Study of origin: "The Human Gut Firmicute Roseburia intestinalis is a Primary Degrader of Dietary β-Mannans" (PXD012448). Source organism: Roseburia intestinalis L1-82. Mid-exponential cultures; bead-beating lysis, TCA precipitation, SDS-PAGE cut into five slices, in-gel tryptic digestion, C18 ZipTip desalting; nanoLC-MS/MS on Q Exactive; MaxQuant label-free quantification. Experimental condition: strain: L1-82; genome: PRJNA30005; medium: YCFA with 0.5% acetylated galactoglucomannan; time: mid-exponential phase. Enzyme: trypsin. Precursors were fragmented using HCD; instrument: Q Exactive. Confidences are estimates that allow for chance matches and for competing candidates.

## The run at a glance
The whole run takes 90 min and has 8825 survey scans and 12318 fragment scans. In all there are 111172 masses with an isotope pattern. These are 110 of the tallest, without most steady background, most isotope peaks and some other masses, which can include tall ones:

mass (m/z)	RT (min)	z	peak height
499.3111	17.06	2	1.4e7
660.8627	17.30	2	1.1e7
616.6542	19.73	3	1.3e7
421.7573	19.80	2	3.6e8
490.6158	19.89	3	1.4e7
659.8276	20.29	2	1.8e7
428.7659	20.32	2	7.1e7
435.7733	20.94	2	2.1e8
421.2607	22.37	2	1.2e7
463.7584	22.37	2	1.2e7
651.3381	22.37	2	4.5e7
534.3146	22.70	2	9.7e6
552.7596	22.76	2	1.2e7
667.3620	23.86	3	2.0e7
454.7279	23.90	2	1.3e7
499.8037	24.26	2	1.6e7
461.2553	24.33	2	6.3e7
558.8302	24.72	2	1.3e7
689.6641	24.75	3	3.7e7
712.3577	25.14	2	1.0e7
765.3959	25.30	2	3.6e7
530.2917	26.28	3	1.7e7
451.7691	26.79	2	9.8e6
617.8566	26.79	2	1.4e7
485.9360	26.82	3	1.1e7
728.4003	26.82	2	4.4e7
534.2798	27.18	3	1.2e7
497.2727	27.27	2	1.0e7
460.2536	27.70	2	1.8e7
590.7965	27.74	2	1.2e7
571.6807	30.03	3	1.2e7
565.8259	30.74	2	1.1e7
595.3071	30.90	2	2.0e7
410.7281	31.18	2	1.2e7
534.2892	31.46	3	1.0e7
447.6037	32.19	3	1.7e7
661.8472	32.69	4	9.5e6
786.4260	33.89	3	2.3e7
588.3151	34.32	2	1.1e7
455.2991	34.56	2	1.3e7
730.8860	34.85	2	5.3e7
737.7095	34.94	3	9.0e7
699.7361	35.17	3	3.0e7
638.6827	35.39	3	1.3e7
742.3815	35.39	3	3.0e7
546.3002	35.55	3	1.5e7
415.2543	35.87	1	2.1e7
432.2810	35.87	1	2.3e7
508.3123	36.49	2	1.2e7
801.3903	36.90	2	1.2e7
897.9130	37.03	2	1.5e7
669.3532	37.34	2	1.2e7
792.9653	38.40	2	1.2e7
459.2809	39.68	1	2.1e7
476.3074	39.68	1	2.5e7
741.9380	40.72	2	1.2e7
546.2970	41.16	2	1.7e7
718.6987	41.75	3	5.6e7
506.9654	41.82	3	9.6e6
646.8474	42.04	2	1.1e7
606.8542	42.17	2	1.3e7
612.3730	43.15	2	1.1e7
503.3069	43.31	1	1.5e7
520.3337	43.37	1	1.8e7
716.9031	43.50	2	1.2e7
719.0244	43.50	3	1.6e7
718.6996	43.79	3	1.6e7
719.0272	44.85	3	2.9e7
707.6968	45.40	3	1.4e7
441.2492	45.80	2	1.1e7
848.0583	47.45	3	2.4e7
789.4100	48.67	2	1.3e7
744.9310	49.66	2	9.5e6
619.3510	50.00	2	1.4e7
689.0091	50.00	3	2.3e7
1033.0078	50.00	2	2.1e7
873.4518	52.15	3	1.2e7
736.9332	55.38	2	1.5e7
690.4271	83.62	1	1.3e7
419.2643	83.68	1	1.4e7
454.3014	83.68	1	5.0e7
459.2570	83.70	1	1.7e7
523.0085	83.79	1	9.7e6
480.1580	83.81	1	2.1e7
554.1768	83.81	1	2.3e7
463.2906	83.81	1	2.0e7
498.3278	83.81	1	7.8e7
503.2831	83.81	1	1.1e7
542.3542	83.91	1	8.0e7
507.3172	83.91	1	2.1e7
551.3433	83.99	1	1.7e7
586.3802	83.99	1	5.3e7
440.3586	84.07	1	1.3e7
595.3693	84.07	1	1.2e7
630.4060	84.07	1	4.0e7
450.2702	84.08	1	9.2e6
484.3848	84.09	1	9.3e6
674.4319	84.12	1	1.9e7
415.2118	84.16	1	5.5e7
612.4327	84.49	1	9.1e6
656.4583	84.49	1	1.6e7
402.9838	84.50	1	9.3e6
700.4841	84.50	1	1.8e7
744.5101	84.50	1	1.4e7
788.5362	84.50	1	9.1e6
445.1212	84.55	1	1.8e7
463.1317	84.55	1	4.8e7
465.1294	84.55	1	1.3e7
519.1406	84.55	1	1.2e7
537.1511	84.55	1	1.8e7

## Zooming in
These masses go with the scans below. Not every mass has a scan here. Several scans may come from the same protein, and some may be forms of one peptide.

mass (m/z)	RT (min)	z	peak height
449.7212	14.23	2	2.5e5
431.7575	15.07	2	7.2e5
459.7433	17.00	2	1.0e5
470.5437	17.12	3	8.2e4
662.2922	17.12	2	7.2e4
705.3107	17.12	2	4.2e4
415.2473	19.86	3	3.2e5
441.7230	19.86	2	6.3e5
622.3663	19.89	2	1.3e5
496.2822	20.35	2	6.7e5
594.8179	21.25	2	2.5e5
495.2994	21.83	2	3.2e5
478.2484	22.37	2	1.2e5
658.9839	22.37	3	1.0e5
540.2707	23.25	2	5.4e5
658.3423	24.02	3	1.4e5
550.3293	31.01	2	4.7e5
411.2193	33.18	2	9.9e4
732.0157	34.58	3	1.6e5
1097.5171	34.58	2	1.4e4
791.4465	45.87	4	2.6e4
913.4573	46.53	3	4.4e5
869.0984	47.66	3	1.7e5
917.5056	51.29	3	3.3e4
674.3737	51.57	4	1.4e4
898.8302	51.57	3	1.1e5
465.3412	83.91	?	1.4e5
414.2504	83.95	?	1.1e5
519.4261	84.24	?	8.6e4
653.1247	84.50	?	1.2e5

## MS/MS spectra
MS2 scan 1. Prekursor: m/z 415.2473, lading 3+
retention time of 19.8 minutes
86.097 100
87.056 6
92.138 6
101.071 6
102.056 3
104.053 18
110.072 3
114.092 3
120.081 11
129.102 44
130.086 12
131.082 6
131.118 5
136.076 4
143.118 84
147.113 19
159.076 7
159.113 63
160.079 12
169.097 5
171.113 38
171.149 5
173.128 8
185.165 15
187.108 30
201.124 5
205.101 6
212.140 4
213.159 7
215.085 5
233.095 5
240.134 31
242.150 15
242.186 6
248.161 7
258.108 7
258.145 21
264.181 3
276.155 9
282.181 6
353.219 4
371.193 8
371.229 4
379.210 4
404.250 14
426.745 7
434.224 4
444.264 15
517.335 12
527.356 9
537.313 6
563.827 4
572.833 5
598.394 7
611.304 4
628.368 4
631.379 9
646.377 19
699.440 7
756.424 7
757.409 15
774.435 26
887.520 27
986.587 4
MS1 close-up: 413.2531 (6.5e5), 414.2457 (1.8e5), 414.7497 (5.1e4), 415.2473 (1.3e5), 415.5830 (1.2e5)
Fragment matches: [(147.113, "y1+"), (276.155, "y2+"), (404.250, "y3+"), (517.335, "y4+"), (646.377, "y5+"), (774.435, "y6+"), (887.520, "y7+"), (444.264, "y7++"), (986.587, "y8+"), (537.313, "y9++"), (572.833, "y10++"), (171.113, "b2+"), (258.145, "b3+"), (129.102, "y1-H2O+"), (130.086, "y1-NH3+"), (628.368, "y5-H2O+"), (756.424, "y6-H2O+"), (757.409, "y6-NH3+"), (379.210, "y6-NH3++"), (563.827, "y10-H2O++"), (240.134, "b3-H2O+"), (143.118, "a2+"), (131.082, "internal AS-CO"), (159.076, "internal AS"), (159.113, "internal SV-CO"), (169.097, "internal SV-H2O"), (185.165, "internal VI-CO"), (187.108, "internal SV"), (213.159, "internal VI"), (242.150, "internal IQ"), (242.186, "internal LK"), (258.108, "internal QE"), (353.219, "internal ELK-H2O"), (371.193, "internal IQE"), (371.229, "internal ELK"), (86.097, "imm. L/I"), (101.071, "imm. Q"), (102.056, "imm. E")]
Sequence: VASVIQELKEK
Confidence: 0.99
From: Methylenetetrahydrofolate reductase (metF, C7GI33)

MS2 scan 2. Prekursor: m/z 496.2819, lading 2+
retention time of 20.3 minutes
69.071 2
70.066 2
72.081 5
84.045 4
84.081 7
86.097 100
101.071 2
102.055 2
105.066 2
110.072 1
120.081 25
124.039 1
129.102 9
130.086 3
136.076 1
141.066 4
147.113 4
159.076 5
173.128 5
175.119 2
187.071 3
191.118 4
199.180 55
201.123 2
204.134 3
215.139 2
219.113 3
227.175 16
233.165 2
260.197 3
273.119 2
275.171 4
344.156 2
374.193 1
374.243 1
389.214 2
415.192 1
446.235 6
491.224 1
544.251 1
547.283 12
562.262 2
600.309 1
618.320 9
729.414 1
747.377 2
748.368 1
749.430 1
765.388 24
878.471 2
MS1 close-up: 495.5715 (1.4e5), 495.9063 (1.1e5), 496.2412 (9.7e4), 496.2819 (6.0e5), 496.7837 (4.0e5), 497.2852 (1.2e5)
Fragment matches: [(147.113, "y1+"), (204.134, "y2+"), (275.171, "y3+"), (389.214, "y4+"), (446.235, "y5+"), (547.283, "y6+"), (618.320, "y7+"), (765.388, "y8+"), (878.471, "y9+"), (227.175, "b2+"), (374.243, "b3+"), (129.102, "y1-H2O+"), (130.086, "y1-NH3+"), (600.309, "y7-H2O+"), (747.377, "y8-H2O+"), (748.368, "y8-NH3+"), (374.193, "y8-H2O++"), (199.180, "a2+"), (141.066, "internal TG-H2O"), (159.076, "internal TG"), (191.118, "internal FA-CO"), (219.113, "internal FA"), (273.119, "internal TGN"), (344.156, "internal ATGN"), (84.081, "imm. K-NH3"), (86.097, "imm. L/I"), (120.081, "imm. F")]
Sequence: IIFATGNAGK
Confidence: 0.99
From: dITP/XTP pyrophosphatase (rdgB, C7G7E9)

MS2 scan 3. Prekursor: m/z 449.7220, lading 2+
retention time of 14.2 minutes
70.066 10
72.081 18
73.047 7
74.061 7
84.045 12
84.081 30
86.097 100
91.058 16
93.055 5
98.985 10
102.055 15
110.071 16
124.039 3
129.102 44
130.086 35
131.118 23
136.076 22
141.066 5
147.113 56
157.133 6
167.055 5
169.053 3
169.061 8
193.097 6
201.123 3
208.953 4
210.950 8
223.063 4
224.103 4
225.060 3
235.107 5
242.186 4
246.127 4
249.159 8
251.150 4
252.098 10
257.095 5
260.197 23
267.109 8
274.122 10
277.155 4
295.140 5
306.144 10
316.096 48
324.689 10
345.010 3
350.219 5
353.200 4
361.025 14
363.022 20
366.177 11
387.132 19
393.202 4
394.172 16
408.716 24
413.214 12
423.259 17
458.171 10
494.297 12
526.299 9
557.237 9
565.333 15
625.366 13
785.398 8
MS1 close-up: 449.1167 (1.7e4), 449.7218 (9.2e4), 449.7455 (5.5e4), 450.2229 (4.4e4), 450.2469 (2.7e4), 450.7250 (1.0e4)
Fragment matches: [(147.113, "y1+"), (260.197, "y2+"), (423.259, "y3+"), (494.297, "y4+"), (565.333, "y5+"), (129.102, "y1-H2O+"), (130.086, "y1-NH3+"), (242.186, "y2-H2O+"), (169.061, "b2-H2O+"), (316.096, "b3-H2O+"), (387.132, "b4-H2O+"), (458.171, "b5-H2O+"), (102.055, "a1+"), (235.107, "internal AY"), (249.159, "internal YI-CO"), (277.155, "internal YI"), (306.144, "internal AAY"), (84.045, "imm. E-H2O"), (84.081, "imm. K-NH3"), (86.097, "imm. L/I"), (136.076, "imm. Y")]
Sequence: EGM(+15.99)AAYIK
Confidence: 0.99
From: 3-methyl-2-oxobutanoate hydroxymethyltransferase (panB, C7GCJ1)

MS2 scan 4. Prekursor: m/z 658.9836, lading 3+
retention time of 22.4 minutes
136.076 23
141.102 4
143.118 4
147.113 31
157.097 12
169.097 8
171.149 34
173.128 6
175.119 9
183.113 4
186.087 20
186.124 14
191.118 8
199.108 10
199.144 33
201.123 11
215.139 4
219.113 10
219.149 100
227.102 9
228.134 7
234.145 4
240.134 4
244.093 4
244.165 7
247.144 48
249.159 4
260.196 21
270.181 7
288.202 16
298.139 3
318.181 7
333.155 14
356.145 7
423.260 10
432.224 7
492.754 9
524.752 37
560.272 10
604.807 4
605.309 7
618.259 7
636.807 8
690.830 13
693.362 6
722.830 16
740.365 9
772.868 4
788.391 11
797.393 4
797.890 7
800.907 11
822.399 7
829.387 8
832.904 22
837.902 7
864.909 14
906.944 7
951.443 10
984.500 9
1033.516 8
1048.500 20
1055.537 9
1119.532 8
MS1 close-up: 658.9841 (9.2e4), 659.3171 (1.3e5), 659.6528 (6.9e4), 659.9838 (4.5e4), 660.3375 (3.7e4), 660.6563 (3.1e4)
Compared with scan 3, this peptide measures about 1076.50 Da heavier. Shared peaks include that scan's y1+, y2+ and y3+.
Fragment matches: [(147.113, "y1+"), (260.196, "y2+"), (423.260, "y3+"), (636.807, "y11++"), (722.830, "y13++"), (829.387, "y15++"), (864.909, "y16++"), (247.144, "b2+"), (318.181, "b3+"), (432.224, "b4+"), (604.807, "y11-CH4SO++"), (690.830, "y13-CH4SO++"), (832.904, "y16-CH4SO++"), (219.149, "a2+"), (244.093, "internal GDA"), (333.155, "internal FAN"), (136.076, "imm. Y")]
Sequence: VFANVGDAM(+15.99)REGM(+15.99)AAYIK
Confidence: 0.90
From: 3-methyl-2-oxobutanoate hydroxymethyltransferase (panB, C7GCJ1)

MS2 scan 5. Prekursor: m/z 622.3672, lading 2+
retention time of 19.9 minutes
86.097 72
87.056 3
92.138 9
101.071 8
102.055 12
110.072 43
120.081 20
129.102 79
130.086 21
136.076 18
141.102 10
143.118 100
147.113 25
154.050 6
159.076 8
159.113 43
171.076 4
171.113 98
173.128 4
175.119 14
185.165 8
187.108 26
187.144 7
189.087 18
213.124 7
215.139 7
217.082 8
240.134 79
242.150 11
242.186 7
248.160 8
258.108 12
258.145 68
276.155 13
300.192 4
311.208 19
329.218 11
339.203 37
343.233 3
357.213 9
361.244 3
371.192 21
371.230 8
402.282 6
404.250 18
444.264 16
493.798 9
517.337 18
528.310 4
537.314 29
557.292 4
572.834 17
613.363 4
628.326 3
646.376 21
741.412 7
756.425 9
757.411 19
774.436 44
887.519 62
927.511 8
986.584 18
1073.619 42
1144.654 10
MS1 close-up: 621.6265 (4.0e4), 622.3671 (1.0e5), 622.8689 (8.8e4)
Same neutral mass as scan 1, in a different charge state and at about the same time. Recurring here: that scan's y4+, y5+, y6+, y7+, y7++, y8+, y9++ and y10++.
Fragment matches: [(147.113, "y1+"), (276.155, "y2+"), (404.250, "y3+"), (517.337, "y4+"), (646.376, "y5+"), (774.436, "y6+"), (887.519, "y7+"), (444.264, "y7++"), (986.584, "y8+"), (493.798, "y8++"), (1073.619, "y9+"), (537.314, "y9++"), (1144.654, "y10+"), (572.834, "y10++"), (171.113, "b2+"), (258.145, "b3+"), (357.213, "b4+"), (129.102, "y1-H2O+"), (130.086, "y1-NH3+"), (756.425, "y6-H2O+"), (757.411, "y6-NH3+"), (528.310, "y9-H2O++"), (240.134, "b3-H2O+"), (339.203, "b4-H2O+"), (143.118, "a2+"), (329.218, "a4+"), (613.363, "prec-H2O++"), (159.076, "internal AS"), (159.113, "internal SV-CO"), (187.108, "internal SV"), (242.150, "internal IQ"), (242.186, "internal LK"), (258.108, "internal QE"), (300.192, "internal SVI"), (371.192, "internal IQE"), (371.230, "internal ELK"), (86.097, "imm. L/I"), (101.071, "imm. Q"), (102.055, "imm. E")]
Sequence: VASVIQELKEK
Confidence: 0.99
From: Methylenetetrahydrofolate reductase (metF, C7GI33)

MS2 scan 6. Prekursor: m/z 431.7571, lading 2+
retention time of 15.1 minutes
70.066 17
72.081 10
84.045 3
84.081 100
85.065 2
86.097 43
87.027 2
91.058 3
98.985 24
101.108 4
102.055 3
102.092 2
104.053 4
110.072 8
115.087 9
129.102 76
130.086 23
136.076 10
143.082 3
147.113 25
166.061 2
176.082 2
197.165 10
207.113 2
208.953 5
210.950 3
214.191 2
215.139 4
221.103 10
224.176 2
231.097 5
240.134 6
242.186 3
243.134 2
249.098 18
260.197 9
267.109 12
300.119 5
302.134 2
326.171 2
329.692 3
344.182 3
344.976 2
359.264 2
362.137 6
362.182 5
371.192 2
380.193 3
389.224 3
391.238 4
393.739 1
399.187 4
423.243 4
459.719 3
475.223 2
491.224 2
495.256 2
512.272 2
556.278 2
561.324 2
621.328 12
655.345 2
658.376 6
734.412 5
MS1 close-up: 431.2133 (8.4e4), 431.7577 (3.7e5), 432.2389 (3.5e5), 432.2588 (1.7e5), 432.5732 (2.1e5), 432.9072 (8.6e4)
Fragment matches: [(147.113, "y1+"), (260.197, "y2+"), (391.238, "y3+"), (621.328, "y5+"), (734.412, "y6+"), (242.186, "b2+"), (129.102, "y1-H2O+"), (130.086, "y1-NH3+"), (224.176, "b2-H2O+"), (101.108, "a1+"), (214.191, "a2+"), (423.243, "prec-NH3++"), (326.171, "internal ITE-H2O"), (344.182, "internal ITE"), (362.137, "internal TEM"), (475.223, "internal ITEM"), (84.045, "imm. E-H2O"), (84.081, "imm. K-NH3"), (86.097, "imm. L/I"), (102.055, "imm. E"), (104.053, "imm. M")]
Sequence: KITEMLK
Confidence: 0.99
From: 3-methyl-2-oxobutanoate hydroxymethyltransferase (panB, C7GCJ1)
Probably mixed in: EHIEKPSDVLK, 3+, precursor 432.24. Ions: b2+ 267.109, y3+ 359.264, b3+ 380.193, y5+ 561.324, y6+ 658.376

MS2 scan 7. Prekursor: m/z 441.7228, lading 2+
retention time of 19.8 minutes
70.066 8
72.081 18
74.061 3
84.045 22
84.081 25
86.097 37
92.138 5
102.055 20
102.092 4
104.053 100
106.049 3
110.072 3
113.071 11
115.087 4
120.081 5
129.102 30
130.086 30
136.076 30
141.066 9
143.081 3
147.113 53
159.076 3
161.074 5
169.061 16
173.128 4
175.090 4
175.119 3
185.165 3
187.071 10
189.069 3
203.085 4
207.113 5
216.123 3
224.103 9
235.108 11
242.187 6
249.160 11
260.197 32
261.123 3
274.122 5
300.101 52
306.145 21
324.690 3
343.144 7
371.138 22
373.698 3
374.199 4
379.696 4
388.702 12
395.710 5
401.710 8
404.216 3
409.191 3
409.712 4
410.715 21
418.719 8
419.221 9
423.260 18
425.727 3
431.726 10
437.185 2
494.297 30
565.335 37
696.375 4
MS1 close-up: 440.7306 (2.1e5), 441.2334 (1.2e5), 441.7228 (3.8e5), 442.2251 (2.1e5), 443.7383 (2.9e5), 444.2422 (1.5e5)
Compared with scan 3, the neutral mass is about 16.00 Da lighter. Shared peaks include scan 3's y1+, y2+, y3+, y4+ and y5+.
Fragment matches: [(147.113, "y1+"), (260.197, "y2+"), (423.260, "y3+"), (494.297, "y4+"), (565.335, "y5+"), (696.375, "y6+"), (187.071, "b2+"), (129.102, "y1-H2O+"), (130.086, "y1-NH3+"), (242.187, "y2-H2O+"), (169.061, "b2-H2O+"), (300.101, "b3-H2O+"), (371.138, "b4-H2O+"), (102.055, "a1+"), (159.076, "a2+"), (115.087, "internal AA-CO"), (143.081, "internal AA"), (161.074, "internal GM-CO"), (175.090, "internal MA-CO"), (189.069, "internal GM"), (203.085, "internal MA"), (207.113, "internal AY-CO"), (235.108, "internal AY"), (274.122, "internal MAA"), (306.145, "internal AAY"), (437.185, "internal MAAY"), (84.045, "imm. E-H2O"), (84.081, "imm. K-NH3"), (86.097, "imm. L/I"), (104.053, "imm. M"), (136.076, "imm. Y")]
Sequence: EGMAAYIK
Confidence: 0.99
From: 3-methyl-2-oxobutanoate hydroxymethyltransferase (panB, C7GCJ1)

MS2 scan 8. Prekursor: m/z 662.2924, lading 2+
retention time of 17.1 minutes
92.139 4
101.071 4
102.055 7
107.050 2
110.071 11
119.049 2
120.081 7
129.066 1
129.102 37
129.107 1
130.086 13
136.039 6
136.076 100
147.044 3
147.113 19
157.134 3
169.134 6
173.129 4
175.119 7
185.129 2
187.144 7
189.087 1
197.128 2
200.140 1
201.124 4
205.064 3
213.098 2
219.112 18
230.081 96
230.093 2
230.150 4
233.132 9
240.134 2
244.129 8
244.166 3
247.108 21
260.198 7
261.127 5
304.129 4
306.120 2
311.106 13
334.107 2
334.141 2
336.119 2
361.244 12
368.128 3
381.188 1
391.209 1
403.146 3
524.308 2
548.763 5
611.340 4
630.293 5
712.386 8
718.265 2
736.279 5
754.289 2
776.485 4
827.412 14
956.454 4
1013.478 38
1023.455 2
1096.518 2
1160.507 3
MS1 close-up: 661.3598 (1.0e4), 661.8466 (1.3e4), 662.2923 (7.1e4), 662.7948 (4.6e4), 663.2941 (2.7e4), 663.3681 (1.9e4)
Fragment matches: [(147.113, "y1+"), (260.198, "y2+"), (361.244, "y3+"), (524.308, "y4+"), (611.340, "y5+"), (712.386, "y6+"), (827.412, "y7+"), (956.454, "y8+"), (1013.478, "y9+"), (1160.507, "y10+"), (311.106, "b2+"), (368.128, "b3+"), (129.102, "y1-H2O+"), (130.086, "y1-NH3+"), (1096.518, "y10-CH4SO+"), (247.108, "b2-CH4SO+"), (304.129, "b3-CH4SO+"), (736.279, "b7-CH4SO+"), (630.293, "prec-CH4SO++"), (189.087, "internal TS"), (205.064, "internal M(+15.99)G"), (334.107, "internal M(+15.99)GE"), (403.146, "internal GEDT"), (102.055, "imm. E"), (136.076, "imm. Y")]
Sequence: YM(+15.99)GEDTSYTIK
Confidence: 0.99
From: dITP/XTP pyrophosphatase (rdgB, C7G7E9)

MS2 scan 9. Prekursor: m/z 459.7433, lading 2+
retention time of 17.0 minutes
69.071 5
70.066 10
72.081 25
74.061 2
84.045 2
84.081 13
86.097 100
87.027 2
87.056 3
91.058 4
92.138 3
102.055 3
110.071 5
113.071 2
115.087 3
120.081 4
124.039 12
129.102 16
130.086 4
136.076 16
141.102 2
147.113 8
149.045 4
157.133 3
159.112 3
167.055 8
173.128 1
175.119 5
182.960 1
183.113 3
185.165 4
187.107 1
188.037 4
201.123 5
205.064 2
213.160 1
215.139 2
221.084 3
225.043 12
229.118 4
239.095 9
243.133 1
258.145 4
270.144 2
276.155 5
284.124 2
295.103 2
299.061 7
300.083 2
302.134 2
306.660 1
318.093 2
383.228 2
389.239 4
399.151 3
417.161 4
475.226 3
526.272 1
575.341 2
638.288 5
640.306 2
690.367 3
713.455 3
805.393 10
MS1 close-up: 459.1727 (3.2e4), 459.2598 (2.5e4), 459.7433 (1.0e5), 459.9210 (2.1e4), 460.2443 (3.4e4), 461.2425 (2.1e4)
Fragment matches: [(147.113, "y1+"), (276.155, "y2+"), (389.239, "y3+"), (575.341, "y5+"), (690.367, "y6+"), (805.393, "y7+"), (229.118, "b2+"), (129.102, "y1-H2O+"), (130.086, "y1-NH3+"), (258.145, "y2-H2O+"), (201.123, "a2+"), (159.112, "internal SV-CO"), (185.165, "internal VI-CO"), (187.107, "internal SV"), (213.160, "internal VI"), (215.139, "internal IE-CO"), (243.133, "internal IE"), (284.124, "internal DSV-H2O"), (300.083, "internal DDS-H2O"), (302.134, "internal DSV"), (318.093, "internal DDS"), (417.161, "internal DDSV"), (72.081, "imm. V"), (84.045, "imm. E-H2O"), (84.081, "imm. K-NH3"), (86.097, "imm. L/I"), (102.055, "imm. E")]
Sequence: IDDSVIEK
Confidence: 0.99
From: 3-methyl-2-oxobutanoate hydroxymethyltransferase (panB, C7GCJ1)

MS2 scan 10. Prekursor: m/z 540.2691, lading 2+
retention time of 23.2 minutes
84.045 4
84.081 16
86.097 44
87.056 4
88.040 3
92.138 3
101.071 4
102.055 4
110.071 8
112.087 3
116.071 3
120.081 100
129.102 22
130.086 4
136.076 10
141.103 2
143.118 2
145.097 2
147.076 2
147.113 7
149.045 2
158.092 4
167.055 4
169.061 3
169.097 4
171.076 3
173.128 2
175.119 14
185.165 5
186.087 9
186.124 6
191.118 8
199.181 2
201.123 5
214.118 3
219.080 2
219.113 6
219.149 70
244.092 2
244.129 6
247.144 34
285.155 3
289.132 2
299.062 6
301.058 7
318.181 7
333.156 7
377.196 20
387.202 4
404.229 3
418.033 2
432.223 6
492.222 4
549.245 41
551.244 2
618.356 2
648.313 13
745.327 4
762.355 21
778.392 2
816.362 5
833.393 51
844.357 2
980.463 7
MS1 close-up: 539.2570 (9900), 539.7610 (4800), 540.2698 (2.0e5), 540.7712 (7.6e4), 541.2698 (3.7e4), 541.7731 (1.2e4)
Against scan 4, this peptide measures about 895.41 Da lighter. Shared peaks include that scan's b2+, b3+ and b4+.
Fragment matches: [(175.119, "y1+"), (377.196, "y3+"), (492.222, "y4+"), (549.245, "y5+"), (648.313, "y6+"), (762.355, "y7+"), (833.393, "y8+"), (980.463, "y9+"), (247.144, "b2+"), (318.181, "b3+"), (432.223, "b4+"), (158.092, "y1-NH3+"), (289.132, "y2-NH3+"), (745.327, "y7-NH3+"), (816.362, "y8-NH3+"), (219.149, "a2+"), (404.229, "a4+"), (186.087, "internal AN"), (186.124, "internal NV-CO"), (191.118, "internal FA-CO"), (214.118, "internal NV"), (219.113, "internal FA"), (244.092, "internal GDA"), (285.155, "internal ANV"), (333.156, "internal FAN"), (87.056, "imm. N"), (88.040, "imm. D"), (112.087, "imm. R-NH3"), (120.081, "imm. F")]
Sequence: VFANVGDAMR
Confidence: 0.99
From: 3-methyl-2-oxobutanoate hydroxymethyltransferase (panB, C7GCJ1)

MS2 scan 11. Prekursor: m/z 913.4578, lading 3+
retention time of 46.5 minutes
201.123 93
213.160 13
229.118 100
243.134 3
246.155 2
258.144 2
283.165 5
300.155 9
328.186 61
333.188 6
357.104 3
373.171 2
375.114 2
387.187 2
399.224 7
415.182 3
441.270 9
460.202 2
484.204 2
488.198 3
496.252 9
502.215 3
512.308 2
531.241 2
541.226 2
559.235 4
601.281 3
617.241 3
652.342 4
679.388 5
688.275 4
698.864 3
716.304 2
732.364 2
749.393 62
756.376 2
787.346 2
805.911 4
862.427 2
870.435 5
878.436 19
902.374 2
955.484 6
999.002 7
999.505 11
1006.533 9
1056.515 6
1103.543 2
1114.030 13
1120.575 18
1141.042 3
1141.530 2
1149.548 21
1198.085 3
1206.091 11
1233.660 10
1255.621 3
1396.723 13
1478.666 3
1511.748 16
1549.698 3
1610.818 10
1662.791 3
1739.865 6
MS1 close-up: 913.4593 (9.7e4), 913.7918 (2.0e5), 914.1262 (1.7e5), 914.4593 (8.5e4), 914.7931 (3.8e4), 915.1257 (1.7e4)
Fragment matches: [(246.155, "y2+"), (333.188, "y3+"), (496.252, "y4+"), (652.342, "y6+"), (749.393, "y7+"), (878.436, "y8+"), (1006.533, "y9+"), (1120.575, "y10+"), (1233.660, "y11+"), (1396.723, "y12+"), (698.864, "y12++"), (1511.748, "y13+"), (756.376, "y13++"), (1610.818, "y14+"), (805.911, "y14++"), (1739.865, "y15+"), (870.435, "y15++"), (955.484, "y17++"), (999.002, "y18++"), (1056.515, "y19++"), (1114.030, "y20++"), (1149.548, "y21++"), (1206.091, "y22++"), (1255.621, "y23++"), (229.118, "b2+"), (328.186, "b3+"), (441.270, "b4+"), (512.308, "b5+"), (999.505, "b10+"), (732.364, "y7-NH3+"), (1103.543, "y10-NH3+"), (1141.042, "y21-NH3++"), (201.123, "a2+"), (213.160, "internal IV"), (243.134, "internal LE"), (258.144, "internal KE"), (300.155, "internal LAD"), (373.171, "internal DSGL"), (375.114, "internal DDSG"), (387.187, "internal SGLE"), (399.224, "internal VLAD"), (415.182, "internal LADD")]
Sequence: DIVLADDSGLEVDYLNKEPGVYSAR
Confidence: 0.99
From: dITP/XTP pyrophosphatase (rdgB, C7G7E9)

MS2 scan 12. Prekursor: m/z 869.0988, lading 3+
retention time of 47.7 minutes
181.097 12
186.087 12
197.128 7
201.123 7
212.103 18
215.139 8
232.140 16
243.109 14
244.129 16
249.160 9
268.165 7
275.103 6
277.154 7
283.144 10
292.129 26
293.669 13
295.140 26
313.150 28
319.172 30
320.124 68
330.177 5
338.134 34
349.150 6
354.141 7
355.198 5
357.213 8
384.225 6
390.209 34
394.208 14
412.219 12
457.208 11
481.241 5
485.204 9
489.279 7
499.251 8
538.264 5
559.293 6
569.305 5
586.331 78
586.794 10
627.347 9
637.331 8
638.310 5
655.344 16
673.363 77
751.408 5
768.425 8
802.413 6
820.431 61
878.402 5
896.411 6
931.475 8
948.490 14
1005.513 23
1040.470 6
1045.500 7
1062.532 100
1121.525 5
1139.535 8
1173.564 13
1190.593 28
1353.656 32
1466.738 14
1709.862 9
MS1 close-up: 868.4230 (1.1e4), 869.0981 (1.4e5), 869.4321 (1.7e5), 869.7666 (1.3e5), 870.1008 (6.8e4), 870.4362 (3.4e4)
Fragment matches: [(232.140, "y2+"), (319.172, "y3+"), (390.209, "y4+"), (489.279, "y5+"), (586.331, "y6+"), (293.669, "y6++"), (673.363, "y7+"), (820.431, "y8+"), (948.490, "y9+"), (1005.513, "y10+"), (1062.532, "y11+"), (1190.593, "y12+"), (1353.656, "y13+"), (1466.738, "y14+"), (1709.862, "y17+"), (338.134, "b3+"), (485.204, "b4+"), (896.411, "b8+"), (1040.470, "b10+"), (1139.535, "b11+"), (569.305, "y6-NH3+"), (802.413, "y8-H2O+"), (1045.500, "y11-NH3+"), (1173.564, "y12-NH3+"), (586.794, "y12-H2O++"), (320.124, "b3-H2O+"), (878.402, "b8-H2O+"), (1121.525, "b11-H2O+"), (457.208, "a4+"), (186.087, "internal QG"), (197.128, "internal PV"), (201.123, "internal TV"), (212.103, "internal PN"), (243.109, "internal QGG"), (244.129, "internal VSG"), (249.160, "internal IY-CO"), (268.165, "internal PVA"), (277.154, "internal IY"), (292.129, "internal YQ"), (295.140, "internal PNT-H2O"), (313.150, "internal PNT"), (349.150, "internal YQG"), (355.198, "internal SPVA"), (357.213, "internal SGVI"), (412.219, "internal PNTV"), (499.251, "internal PNTVS")]
Sequence: SSYFPNTVSGVIYQGGQFSPVASGR
Confidence: 0.99
From: Cell Wall Hydrolase (sleB_1, C7G584)

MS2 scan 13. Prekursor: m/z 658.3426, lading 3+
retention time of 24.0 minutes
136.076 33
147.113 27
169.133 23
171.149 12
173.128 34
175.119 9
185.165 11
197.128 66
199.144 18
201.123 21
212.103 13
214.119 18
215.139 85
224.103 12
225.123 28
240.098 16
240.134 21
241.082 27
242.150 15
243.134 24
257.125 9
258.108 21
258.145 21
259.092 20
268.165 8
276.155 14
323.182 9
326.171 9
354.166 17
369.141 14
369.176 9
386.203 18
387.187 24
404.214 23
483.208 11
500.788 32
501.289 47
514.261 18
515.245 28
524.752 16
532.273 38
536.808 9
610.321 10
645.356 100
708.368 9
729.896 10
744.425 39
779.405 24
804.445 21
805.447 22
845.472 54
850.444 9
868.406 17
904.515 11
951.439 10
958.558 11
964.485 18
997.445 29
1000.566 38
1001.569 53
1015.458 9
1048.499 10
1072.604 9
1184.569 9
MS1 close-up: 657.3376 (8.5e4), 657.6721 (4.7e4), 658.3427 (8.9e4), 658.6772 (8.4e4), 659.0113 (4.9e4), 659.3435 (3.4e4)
Fragment matches: [(147.113, "y1+"), (276.155, "y2+"), (404.214, "y3+"), (532.273, "y4+"), (645.356, "y5+"), (323.182, "y5++"), (744.425, "y6+"), (845.472, "y7+"), (958.558, "y8+"), (243.134, "b2+"), (1015.458, "b8+"), (258.145, "y2-H2O+"), (386.203, "y3-H2O+"), (387.187, "y3-NH3+"), (514.261, "y4-H2O+"), (515.245, "y4-NH3+"), (225.123, "b2-H2O+"), (354.166, "b3-H2O+"), (483.208, "b4-H2O+"), (868.406, "b7-H2O+"), (997.445, "b8-H2O+"), (215.139, "a2+"), (173.128, "internal TV-CO"), (201.123, "internal TV"), (240.098, "internal EQ-H2O"), (241.082, "internal EE-H2O"), (242.150, "internal LQ"), (257.125, "internal QQ"), (258.108, "internal EQ"), (259.092, "internal EE")]
Sequence: ELEEQKEELTVLQQEK
Confidence: 0.99
From: Cell Wall Hydrolase (sleB_1, C7G584)

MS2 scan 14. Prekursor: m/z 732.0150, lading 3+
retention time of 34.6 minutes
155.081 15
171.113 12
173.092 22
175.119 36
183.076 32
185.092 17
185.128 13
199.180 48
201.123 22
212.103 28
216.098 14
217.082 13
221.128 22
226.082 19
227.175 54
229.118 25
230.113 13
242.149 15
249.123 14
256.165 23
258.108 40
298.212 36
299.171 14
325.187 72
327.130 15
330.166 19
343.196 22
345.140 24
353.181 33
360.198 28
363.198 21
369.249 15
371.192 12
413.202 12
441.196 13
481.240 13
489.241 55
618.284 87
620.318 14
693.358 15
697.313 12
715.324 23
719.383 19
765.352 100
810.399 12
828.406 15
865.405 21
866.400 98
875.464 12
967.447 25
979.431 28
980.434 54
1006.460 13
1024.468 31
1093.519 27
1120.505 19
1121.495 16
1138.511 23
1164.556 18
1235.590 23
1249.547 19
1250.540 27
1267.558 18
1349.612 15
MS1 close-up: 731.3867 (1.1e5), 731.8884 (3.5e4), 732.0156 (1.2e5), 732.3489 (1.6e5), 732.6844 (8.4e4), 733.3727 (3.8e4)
Fragment matches: [(175.119, "y1+"), (360.198, "y3+"), (489.241, "y4+"), (618.284, "y5+"), (765.352, "y6+"), (866.400, "y7+"), (967.447, "y8+"), (1024.468, "y9+"), (1138.511, "y10+"), (1267.558, "y11+"), (258.108, "b3+"), (371.192, "b4+"), (715.324, "b7+"), (828.406, "b8+"), (1006.460, "y9-H2O+"), (1120.505, "y10-H2O+"), (1121.495, "y10-NH3+"), (1249.547, "y11-H2O+"), (183.076, "b2-H2O+"), (353.181, "b4-H2O+"), (481.240, "b5-H2O+"), (697.313, "b7-H2O+"), (810.399, "b8-H2O+"), (173.092, "a2+"), (230.113, "a3+"), (343.196, "a4+"), (171.113, "internal GI"), (201.123, "internal DI-CO"), (217.082, "internal TD"), (221.128, "internal TF-CO"), (229.118, "internal DI"), (242.149, "internal IQ"), (249.123, "internal TF"), (299.171, "internal GIQ"), (327.130, "internal QTD-H2O"), (330.166, "internal TDI"), (345.140, "internal QTD"), (1250.540, "y11-H2O+ M+1")]
Sequence: EAGIQTDIVENGTTFEENAR
Confidence: 0.99
From: dITP/XTP pyrophosphatase (rdgB, C7G7E9)
Probably mixed in: ILAALDGDITDSTR, 2+, precursor 730.88. Ions: b2+ 227.175, b3+ 298.212, y3+ 363.198, b4+ 369.249, y9+ 979.431

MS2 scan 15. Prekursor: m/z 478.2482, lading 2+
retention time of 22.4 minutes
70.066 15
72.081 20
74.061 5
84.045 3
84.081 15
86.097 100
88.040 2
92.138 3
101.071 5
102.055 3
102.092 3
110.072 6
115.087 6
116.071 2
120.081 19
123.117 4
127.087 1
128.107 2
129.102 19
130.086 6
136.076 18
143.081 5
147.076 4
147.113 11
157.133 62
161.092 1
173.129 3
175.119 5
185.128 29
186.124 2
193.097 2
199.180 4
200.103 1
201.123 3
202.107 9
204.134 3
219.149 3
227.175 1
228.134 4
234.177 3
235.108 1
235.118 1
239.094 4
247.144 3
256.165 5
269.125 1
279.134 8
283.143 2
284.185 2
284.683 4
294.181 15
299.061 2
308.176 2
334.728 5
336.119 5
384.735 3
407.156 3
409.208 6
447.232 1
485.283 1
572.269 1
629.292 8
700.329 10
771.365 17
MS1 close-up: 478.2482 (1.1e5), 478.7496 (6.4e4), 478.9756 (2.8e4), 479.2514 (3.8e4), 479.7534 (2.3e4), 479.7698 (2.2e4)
Fragment matches: [(147.113, "y1+"), (294.181, "y2+"), (409.208, "y3+"), (572.269, "y4+"), (629.292, "y5+"), (700.329, "y6+"), (771.365, "y7+"), (185.128, "b2+"), (256.165, "b3+"), (129.102, "y1-H2O+"), (130.086, "y1-NH3+"), (157.133, "a2+"), (115.087, "internal AA-CO"), (143.081, "internal AA"), (200.103, "internal AAG"), (336.119, "internal GYD"), (407.156, "internal AGYD"), (84.081, "imm. K-NH3"), (86.097, "imm. L/I"), (88.040, "imm. D"), (120.081, "imm. F"), (136.076, "imm. Y")]
Sequence: ALAAGYDFK
Confidence: 0.99
From: Uncharacterized protein (RIL182_02899, C7GAH4)

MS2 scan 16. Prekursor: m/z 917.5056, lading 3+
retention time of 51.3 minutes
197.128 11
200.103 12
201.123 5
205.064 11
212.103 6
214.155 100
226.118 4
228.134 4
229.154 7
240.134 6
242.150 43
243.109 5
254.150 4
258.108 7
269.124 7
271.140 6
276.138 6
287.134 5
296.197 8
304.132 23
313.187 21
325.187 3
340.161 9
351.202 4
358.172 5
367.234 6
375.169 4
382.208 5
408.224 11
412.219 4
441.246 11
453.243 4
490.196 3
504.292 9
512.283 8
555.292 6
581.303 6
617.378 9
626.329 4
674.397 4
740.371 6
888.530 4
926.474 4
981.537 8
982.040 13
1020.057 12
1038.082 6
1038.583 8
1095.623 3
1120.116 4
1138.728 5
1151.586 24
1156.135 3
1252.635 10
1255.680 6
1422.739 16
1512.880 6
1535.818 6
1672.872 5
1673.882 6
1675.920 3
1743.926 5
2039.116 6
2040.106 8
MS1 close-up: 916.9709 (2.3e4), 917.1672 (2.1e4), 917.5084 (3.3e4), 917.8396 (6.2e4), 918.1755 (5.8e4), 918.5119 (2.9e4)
Fragment matches: [(351.202, "y3+"), (408.224, "y4+"), (555.292, "y5+"), (626.329, "y6+"), (740.371, "y7+"), (926.474, "y9+"), (1151.586, "y11+"), (1252.635, "y12+"), (1422.739, "y14+"), (1535.818, "y15+"), (1672.872, "y16+"), (1743.926, "y17+"), (2039.116, "y20+"), (1020.057, "y20++"), (1120.116, "y22++"), (242.150, "b2+"), (313.187, "b3+"), (441.246, "b4+"), (512.283, "b5+"), (581.303, "b6-H2O+"), (214.155, "a2+"), (197.128, "internal PV"), (200.103, "internal AQ"), (201.123, "internal SI"), (226.118, "internal PQ"), (269.124, "internal QAS-H2O"), (271.140, "internal AQA"), (287.134, "internal QAS"), (296.197, "internal PVV"), (358.172, "internal AQAS"), (367.234, "internal PVVA"), (412.219, "internal PQSV"), (504.292, "internal PVVAH"), (617.378, "internal PVVAHL"), (1673.882, "y16+ M+1"), (2040.106, "y20+ M+1")]
Sequence: (+57.02)-AIAQASIPVVAHLGLTPQSVNAFGGFK
Confidence: 0.75
From: 3-methyl-2-oxobutanoate hydroxymethyltransferase (panB, C7GCJ1), if the peptide is right

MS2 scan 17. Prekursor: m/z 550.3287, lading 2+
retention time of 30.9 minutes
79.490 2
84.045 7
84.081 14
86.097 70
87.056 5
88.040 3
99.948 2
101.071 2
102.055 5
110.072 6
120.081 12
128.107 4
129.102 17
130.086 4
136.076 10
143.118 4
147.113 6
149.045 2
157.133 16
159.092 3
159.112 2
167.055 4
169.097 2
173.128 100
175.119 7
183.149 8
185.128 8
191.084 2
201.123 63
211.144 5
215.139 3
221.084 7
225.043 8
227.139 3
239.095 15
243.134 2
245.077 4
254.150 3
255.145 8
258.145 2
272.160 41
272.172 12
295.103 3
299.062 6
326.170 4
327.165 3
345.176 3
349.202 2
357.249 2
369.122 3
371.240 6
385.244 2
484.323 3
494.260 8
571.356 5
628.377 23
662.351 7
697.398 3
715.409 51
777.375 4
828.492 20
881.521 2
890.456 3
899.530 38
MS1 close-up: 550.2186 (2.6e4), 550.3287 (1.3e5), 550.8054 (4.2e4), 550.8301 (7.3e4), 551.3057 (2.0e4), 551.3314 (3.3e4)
Fragment matches: [(175.119, "y1+"), (272.172, "y2+"), (371.240, "y3+"), (484.323, "y4+"), (571.356, "y5+"), (628.377, "y6+"), (715.409, "y7+"), (899.530, "y9+"), (201.123, "b2+"), (272.160, "b3+"), (385.244, "b4+"), (255.145, "y2-NH3+"), (697.398, "y7-H2O+"), (349.202, "y7-H2O++"), (881.521, "y9-H2O+"), (254.150, "b3-H2O+"), (173.128, "a2+"), (357.249, "a4+"), (157.133, "internal IA-CO"), (185.128, "internal IA"), (258.145, "internal LSG"), (345.176, "internal LSGS"), (86.097, "imm. L/I")]
Sequence: SIALSGSLVPR
Confidence: 0.99
From: Methylenetetrahydrofolate reductase (metF, C7GI33)
Probably mixed in: IPLDPAFAEK, 2+, precursor 550.80. Ions: y1+ 147.113, b2+ 211.144, y4+ 494.260, y6+ 662.351, y7+ 777.375, y8+ 890.456

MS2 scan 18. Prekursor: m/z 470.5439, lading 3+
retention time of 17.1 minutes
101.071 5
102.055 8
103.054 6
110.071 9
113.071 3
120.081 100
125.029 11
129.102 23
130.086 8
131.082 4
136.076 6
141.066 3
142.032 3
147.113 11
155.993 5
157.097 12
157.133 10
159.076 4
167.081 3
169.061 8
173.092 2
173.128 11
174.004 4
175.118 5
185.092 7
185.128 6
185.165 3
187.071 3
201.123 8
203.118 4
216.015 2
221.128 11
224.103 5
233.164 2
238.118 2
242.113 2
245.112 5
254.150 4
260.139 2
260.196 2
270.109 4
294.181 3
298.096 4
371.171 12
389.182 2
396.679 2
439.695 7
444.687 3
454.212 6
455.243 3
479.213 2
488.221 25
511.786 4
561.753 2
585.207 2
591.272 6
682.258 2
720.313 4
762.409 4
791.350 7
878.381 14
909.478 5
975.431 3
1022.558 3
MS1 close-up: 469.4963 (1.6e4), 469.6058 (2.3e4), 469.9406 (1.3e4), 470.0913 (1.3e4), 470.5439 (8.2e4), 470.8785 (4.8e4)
Fragment matches: [(147.113, "y1+"), (294.181, "y2+"), (454.212, "y3+"), (591.272, "y4+"), (720.313, "y5+"), (791.350, "y6+"), (878.381, "y7+"), (439.695, "y7++"), (975.431, "y8+"), (488.221, "y8++"), (561.753, "y9++"), (187.071, "b2+"), (129.102, "y1-H2O+"), (130.086, "y1-NH3+"), (479.213, "y8-H2O++"), (169.061, "b2-H2O+"), (270.109, "b3-H2O+"), (102.055, "a1+"), (159.076, "a2+"), (157.097, "internal PS-CO"), (167.081, "internal PS-H2O"), (185.092, "internal PS"), (298.096, "internal HC(+57.02)"), (682.258, "internal PSAEHC(+57.02)"), (110.071, "imm. H"), (120.081, "imm. F")]
Sequence: EGTFPSAEHC(+57.02)FK
Confidence: 0.99
From: 3-methyl-2-oxobutanoate hydroxymethyltransferase (panB, C7GCJ1)

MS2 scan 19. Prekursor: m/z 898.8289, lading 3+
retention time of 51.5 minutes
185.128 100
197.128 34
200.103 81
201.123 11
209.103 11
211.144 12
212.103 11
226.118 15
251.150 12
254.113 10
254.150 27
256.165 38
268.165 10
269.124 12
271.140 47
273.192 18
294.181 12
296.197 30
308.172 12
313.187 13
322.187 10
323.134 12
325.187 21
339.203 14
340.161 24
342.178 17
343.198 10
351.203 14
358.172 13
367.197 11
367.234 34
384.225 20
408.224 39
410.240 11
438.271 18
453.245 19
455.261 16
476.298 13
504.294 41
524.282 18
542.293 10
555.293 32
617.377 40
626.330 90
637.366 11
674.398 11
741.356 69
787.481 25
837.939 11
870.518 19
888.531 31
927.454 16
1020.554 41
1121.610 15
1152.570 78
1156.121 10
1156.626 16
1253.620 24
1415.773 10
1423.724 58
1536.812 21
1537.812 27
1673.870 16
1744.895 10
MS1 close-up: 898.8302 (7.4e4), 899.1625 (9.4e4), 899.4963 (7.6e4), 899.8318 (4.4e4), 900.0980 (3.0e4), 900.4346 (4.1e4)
Fragment matches: [(294.181, "y2+"), (351.203, "y3+"), (408.224, "y4+"), (555.293, "y5+"), (626.330, "y6+"), (741.356, "y7+"), (927.454, "y9+"), (1152.570, "y11+"), (1253.620, "y12+"), (1423.724, "y14+"), (1536.812, "y15+"), (1673.870, "y16+"), (1744.895, "y17+"), (1020.554, "y20++"), (1156.121, "y23++"), (185.128, "b2+"), (256.165, "b3+"), (384.225, "b4+"), (455.261, "b5+"), (542.293, "b6+"), (367.197, "b4-NH3+"), (524.282, "b6-H2O+"), (637.366, "b7-H2O+"), (197.128, "internal PV"), (200.103, "internal AQ"), (201.123, "internal SI"), (209.103, "internal AH"), (211.144, "internal IP"), (226.118, "internal PQ"), (251.150, "internal HL"), (271.140, "internal AQA"), (296.197, "internal PVV"), (308.172, "internal VAH"), (313.187, "internal IAQ"), (322.187, "internal AHL"), (358.172, "internal AQAS"), (367.234, "internal PVVA"), (504.294, "internal PVVAH"), (617.377, "internal PVVAHL"), (1156.626, "y23++ M+1"), (1537.812, "y15+ M+1")]
Sequence: AIAQASIPVVAHLGLTPQSVN(+0.98)AFGGFK
Confidence: 0.99
From: 3-methyl-2-oxobutanoate hydroxymethyltransferase (panB, C7GCJ1)

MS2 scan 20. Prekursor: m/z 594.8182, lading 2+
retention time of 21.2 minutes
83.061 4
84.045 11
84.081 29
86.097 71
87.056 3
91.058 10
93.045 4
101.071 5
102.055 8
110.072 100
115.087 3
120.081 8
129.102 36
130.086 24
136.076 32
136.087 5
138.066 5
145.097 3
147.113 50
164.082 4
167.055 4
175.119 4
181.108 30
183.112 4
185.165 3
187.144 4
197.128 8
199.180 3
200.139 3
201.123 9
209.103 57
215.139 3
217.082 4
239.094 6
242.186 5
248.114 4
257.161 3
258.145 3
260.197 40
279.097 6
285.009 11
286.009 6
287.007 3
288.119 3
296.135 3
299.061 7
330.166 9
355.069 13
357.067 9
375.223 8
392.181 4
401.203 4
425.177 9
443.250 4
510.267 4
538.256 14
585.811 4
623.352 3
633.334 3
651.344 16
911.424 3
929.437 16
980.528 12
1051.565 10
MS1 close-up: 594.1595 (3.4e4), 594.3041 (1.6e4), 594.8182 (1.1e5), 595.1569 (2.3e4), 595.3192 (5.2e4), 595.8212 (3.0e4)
Fragment matches: [(147.113, "y1+"), (260.197, "y2+"), (375.223, "y3+"), (980.528, "y8+"), (1051.565, "y9+"), (209.103, "b2+"), (296.135, "b3+"), (425.177, "b4+"), (538.256, "b5+"), (651.344, "b6+"), (929.437, "b8+"), (129.102, "y1-H2O+"), (130.086, "y1-NH3+"), (242.186, "y2-H2O+"), (633.334, "b6-H2O+"), (911.424, "b8-H2O+"), (181.108, "a2+"), (510.267, "a5+"), (623.352, "a6+"), (585.811, "prec-H2O++"), (217.082, "internal SE"), (279.097, "internal YD"), (288.119, "internal ASE"), (330.166, "internal SEL"), (392.181, "internal IYD"), (401.203, "internal ASEL"), (443.250, "internal SELI"), (84.045, "imm. E-H2O"), (84.081, "imm. K-NH3"), (86.097, "imm. L/I"), (102.055, "imm. E"), (110.072, "imm. H"), (136.076, "imm. Y")]
Sequence: HASELIYDIK
Confidence: 0.99
From: Methylenetetrahydrofolate reductase (metF, C7GI33)

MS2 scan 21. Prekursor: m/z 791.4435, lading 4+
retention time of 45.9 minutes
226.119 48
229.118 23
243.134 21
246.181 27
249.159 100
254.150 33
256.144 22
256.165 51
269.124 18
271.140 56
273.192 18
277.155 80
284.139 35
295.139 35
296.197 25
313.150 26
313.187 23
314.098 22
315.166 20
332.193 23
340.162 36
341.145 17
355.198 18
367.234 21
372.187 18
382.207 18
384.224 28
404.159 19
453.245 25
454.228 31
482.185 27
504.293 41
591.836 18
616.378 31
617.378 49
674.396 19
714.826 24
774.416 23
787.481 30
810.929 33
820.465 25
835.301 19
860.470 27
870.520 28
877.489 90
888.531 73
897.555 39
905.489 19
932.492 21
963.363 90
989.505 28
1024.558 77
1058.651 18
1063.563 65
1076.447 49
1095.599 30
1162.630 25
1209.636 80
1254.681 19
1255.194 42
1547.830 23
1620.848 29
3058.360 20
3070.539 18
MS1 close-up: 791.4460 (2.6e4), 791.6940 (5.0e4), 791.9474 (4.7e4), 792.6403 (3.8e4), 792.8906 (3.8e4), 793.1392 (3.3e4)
Fragment matches: [(332.193, "y3+"), (616.378, "y5+"), (820.465, "y7+"), (877.489, "y8+"), (1024.558, "y9+"), (1095.599, "y10+"), (1209.636, "y11+"), (1620.848, "y15+"), (810.929, "y15++"), (1254.681, "y24++"), (256.165, "b3+"), (384.224, "b4+"), (315.166, "y3-NH3+"), (860.470, "y8-NH3+"), (271.140, "internal AQA"), (295.139, "internal PQS-H2O"), (296.197, "internal PVV"), (313.150, "internal PQS"), (313.187, "internal IAQ"), (367.234, "internal PVVA"), (372.187, "internal SVNA"), (504.293, "internal PVVAH"), (617.378, "internal PVVAHL"), (1255.194, "y24++ M+1")]
Sequence: AIAQASIPVVAHLGLTPQSVNAFGGFK(+57.02)VQGK
Confidence: 0.40
From: 3-methyl-2-oxobutanoate hydroxymethyltransferase (panB, C7GCJ1), if the peptide is right

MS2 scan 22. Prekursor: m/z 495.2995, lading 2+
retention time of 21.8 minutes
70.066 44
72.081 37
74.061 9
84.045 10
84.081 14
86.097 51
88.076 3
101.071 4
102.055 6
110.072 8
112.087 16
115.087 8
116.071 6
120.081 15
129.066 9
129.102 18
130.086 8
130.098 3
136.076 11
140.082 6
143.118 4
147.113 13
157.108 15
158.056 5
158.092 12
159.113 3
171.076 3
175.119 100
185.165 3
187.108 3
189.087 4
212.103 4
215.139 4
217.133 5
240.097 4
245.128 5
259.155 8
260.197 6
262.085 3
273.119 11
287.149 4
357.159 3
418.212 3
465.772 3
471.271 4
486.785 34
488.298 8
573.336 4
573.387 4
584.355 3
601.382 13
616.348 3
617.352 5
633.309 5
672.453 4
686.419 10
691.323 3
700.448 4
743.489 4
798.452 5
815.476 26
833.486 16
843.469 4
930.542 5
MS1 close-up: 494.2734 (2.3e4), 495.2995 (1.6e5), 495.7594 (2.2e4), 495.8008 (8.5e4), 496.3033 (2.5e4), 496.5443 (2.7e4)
Fragment matches: [(175.119, "y1+"), (573.336, "y5+"), (686.419, "y6+"), (833.486, "y7+"), (488.298, "b4+"), (601.382, "b5+"), (700.448, "b6+"), (815.476, "b7+"), (157.108, "y1-H2O+"), (158.092, "y1-NH3+"), (273.119, "y2-NH3+"), (287.149, "b2-NH3+"), (471.271, "b4-NH3+"), (584.355, "b5-NH3+"), (798.452, "b7-NH3+"), (573.387, "a5+"), (672.453, "a6+"), (486.785, "prec-NH3++"), (72.081, "imm. V"), (86.097, "imm. L/I"), (112.087, "imm. R-NH3"), (120.081, "imm. F")]
Sequence: RFLAIVDR
Confidence: 0.99
From: Methylenetetrahydrofolate reductase (metF, C7GI33)

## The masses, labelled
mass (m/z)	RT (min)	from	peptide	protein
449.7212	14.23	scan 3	EGM(+15.99)AAYIK	panB
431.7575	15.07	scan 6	KITEMLK	panB
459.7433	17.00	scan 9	IDDSVIEK	panB
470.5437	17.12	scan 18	EGTFPSAEHC(+57.02)FK	panB
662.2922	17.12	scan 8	YM(+15.99)GEDTSYTIK	rdgB
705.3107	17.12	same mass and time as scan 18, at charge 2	EGTFPSAEHC(+57.02)FK	panB
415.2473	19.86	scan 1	VASVIQELKEK	metF
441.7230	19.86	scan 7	EGMAAYIK	panB
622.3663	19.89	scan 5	VASVIQELKEK	metF
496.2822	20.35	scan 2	IIFATGNAGK	rdgB
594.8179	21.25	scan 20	HASELIYDIK	metF
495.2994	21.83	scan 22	RFLAIVDR	metF
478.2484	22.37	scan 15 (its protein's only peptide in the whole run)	ALAAGYDFK	Uncharacterized protein (C7GAH4) (rests on one peptide)
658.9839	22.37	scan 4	VFANVGDAM(+15.99)REGM(+15.99)AAYIK	panB
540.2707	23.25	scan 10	VFANVGDAMR	panB
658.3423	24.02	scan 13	ELEEQKEELTVLQQEK	Cell Wall Hydrolase (C7G584)
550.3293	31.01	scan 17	SIALSGSLVPR	metF
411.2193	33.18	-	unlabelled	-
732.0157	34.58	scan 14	EAGIQTDIVENGTTFEENAR	rdgB
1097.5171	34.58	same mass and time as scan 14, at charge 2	EAGIQTDIVENGTTFEENAR	rdgB
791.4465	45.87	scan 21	AIAQASIPVVAHLGLTPQSVNAFGGFK(+57.02)VQGK (only a guess)	panB, if the peptide is right
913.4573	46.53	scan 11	DIVLADDSGLEVDYLNKEPGVYSAR	rdgB
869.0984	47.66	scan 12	SSYFPNTVSGVIYQGGQFSPVASGR	Cell Wall Hydrolase (C7G584)
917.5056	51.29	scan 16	(+57.02)-AIAQASIPVVAHLGLTPQSVNAFGGFK (uncertain)	panB, if the peptide is right
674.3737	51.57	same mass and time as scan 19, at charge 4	AIAQASIPVVAHLGLTPQSVN(+0.98)AFGGFK	panB
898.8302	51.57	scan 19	AIAQASIPVVAHLGLTPQSVN(+0.98)AFGGFK	panB
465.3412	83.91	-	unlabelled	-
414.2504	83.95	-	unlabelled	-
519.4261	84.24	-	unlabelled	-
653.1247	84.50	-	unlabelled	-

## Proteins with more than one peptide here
- Scans 1, 5, 17, 20 and 22: 4 peptides of Methylenetetrahydrofolate reductase (metF, C7GI33). These scans cover residues 88-98, 124-133 and 216-234 of its 290 residues.
- Scans 2, 8, 11 and 14: 4 peptides of dITP/XTP pyrophosphatase (rdgB, C7G7E9). These scans cover residues 4-13, 33-52 and 64-99 of its 198 residues.
- Scans 3, 4, 6, 7, 9, 10, 18 and 19: 7 peptides of 3-methyl-2-oxobutanoate hydroxymethyltransferase (panB, C7GCJ1). These scans cover residues 128-154, 193-199, 235-252 and 256-275 of its 277 residues. Scans 16 and 21 may belong here too.
- Scans 12 and 13: 2 peptides of Cell Wall Hydrolase (sleB_1, C7G584). These scans cover residues 179-194 and 310-334 of its 384 residues.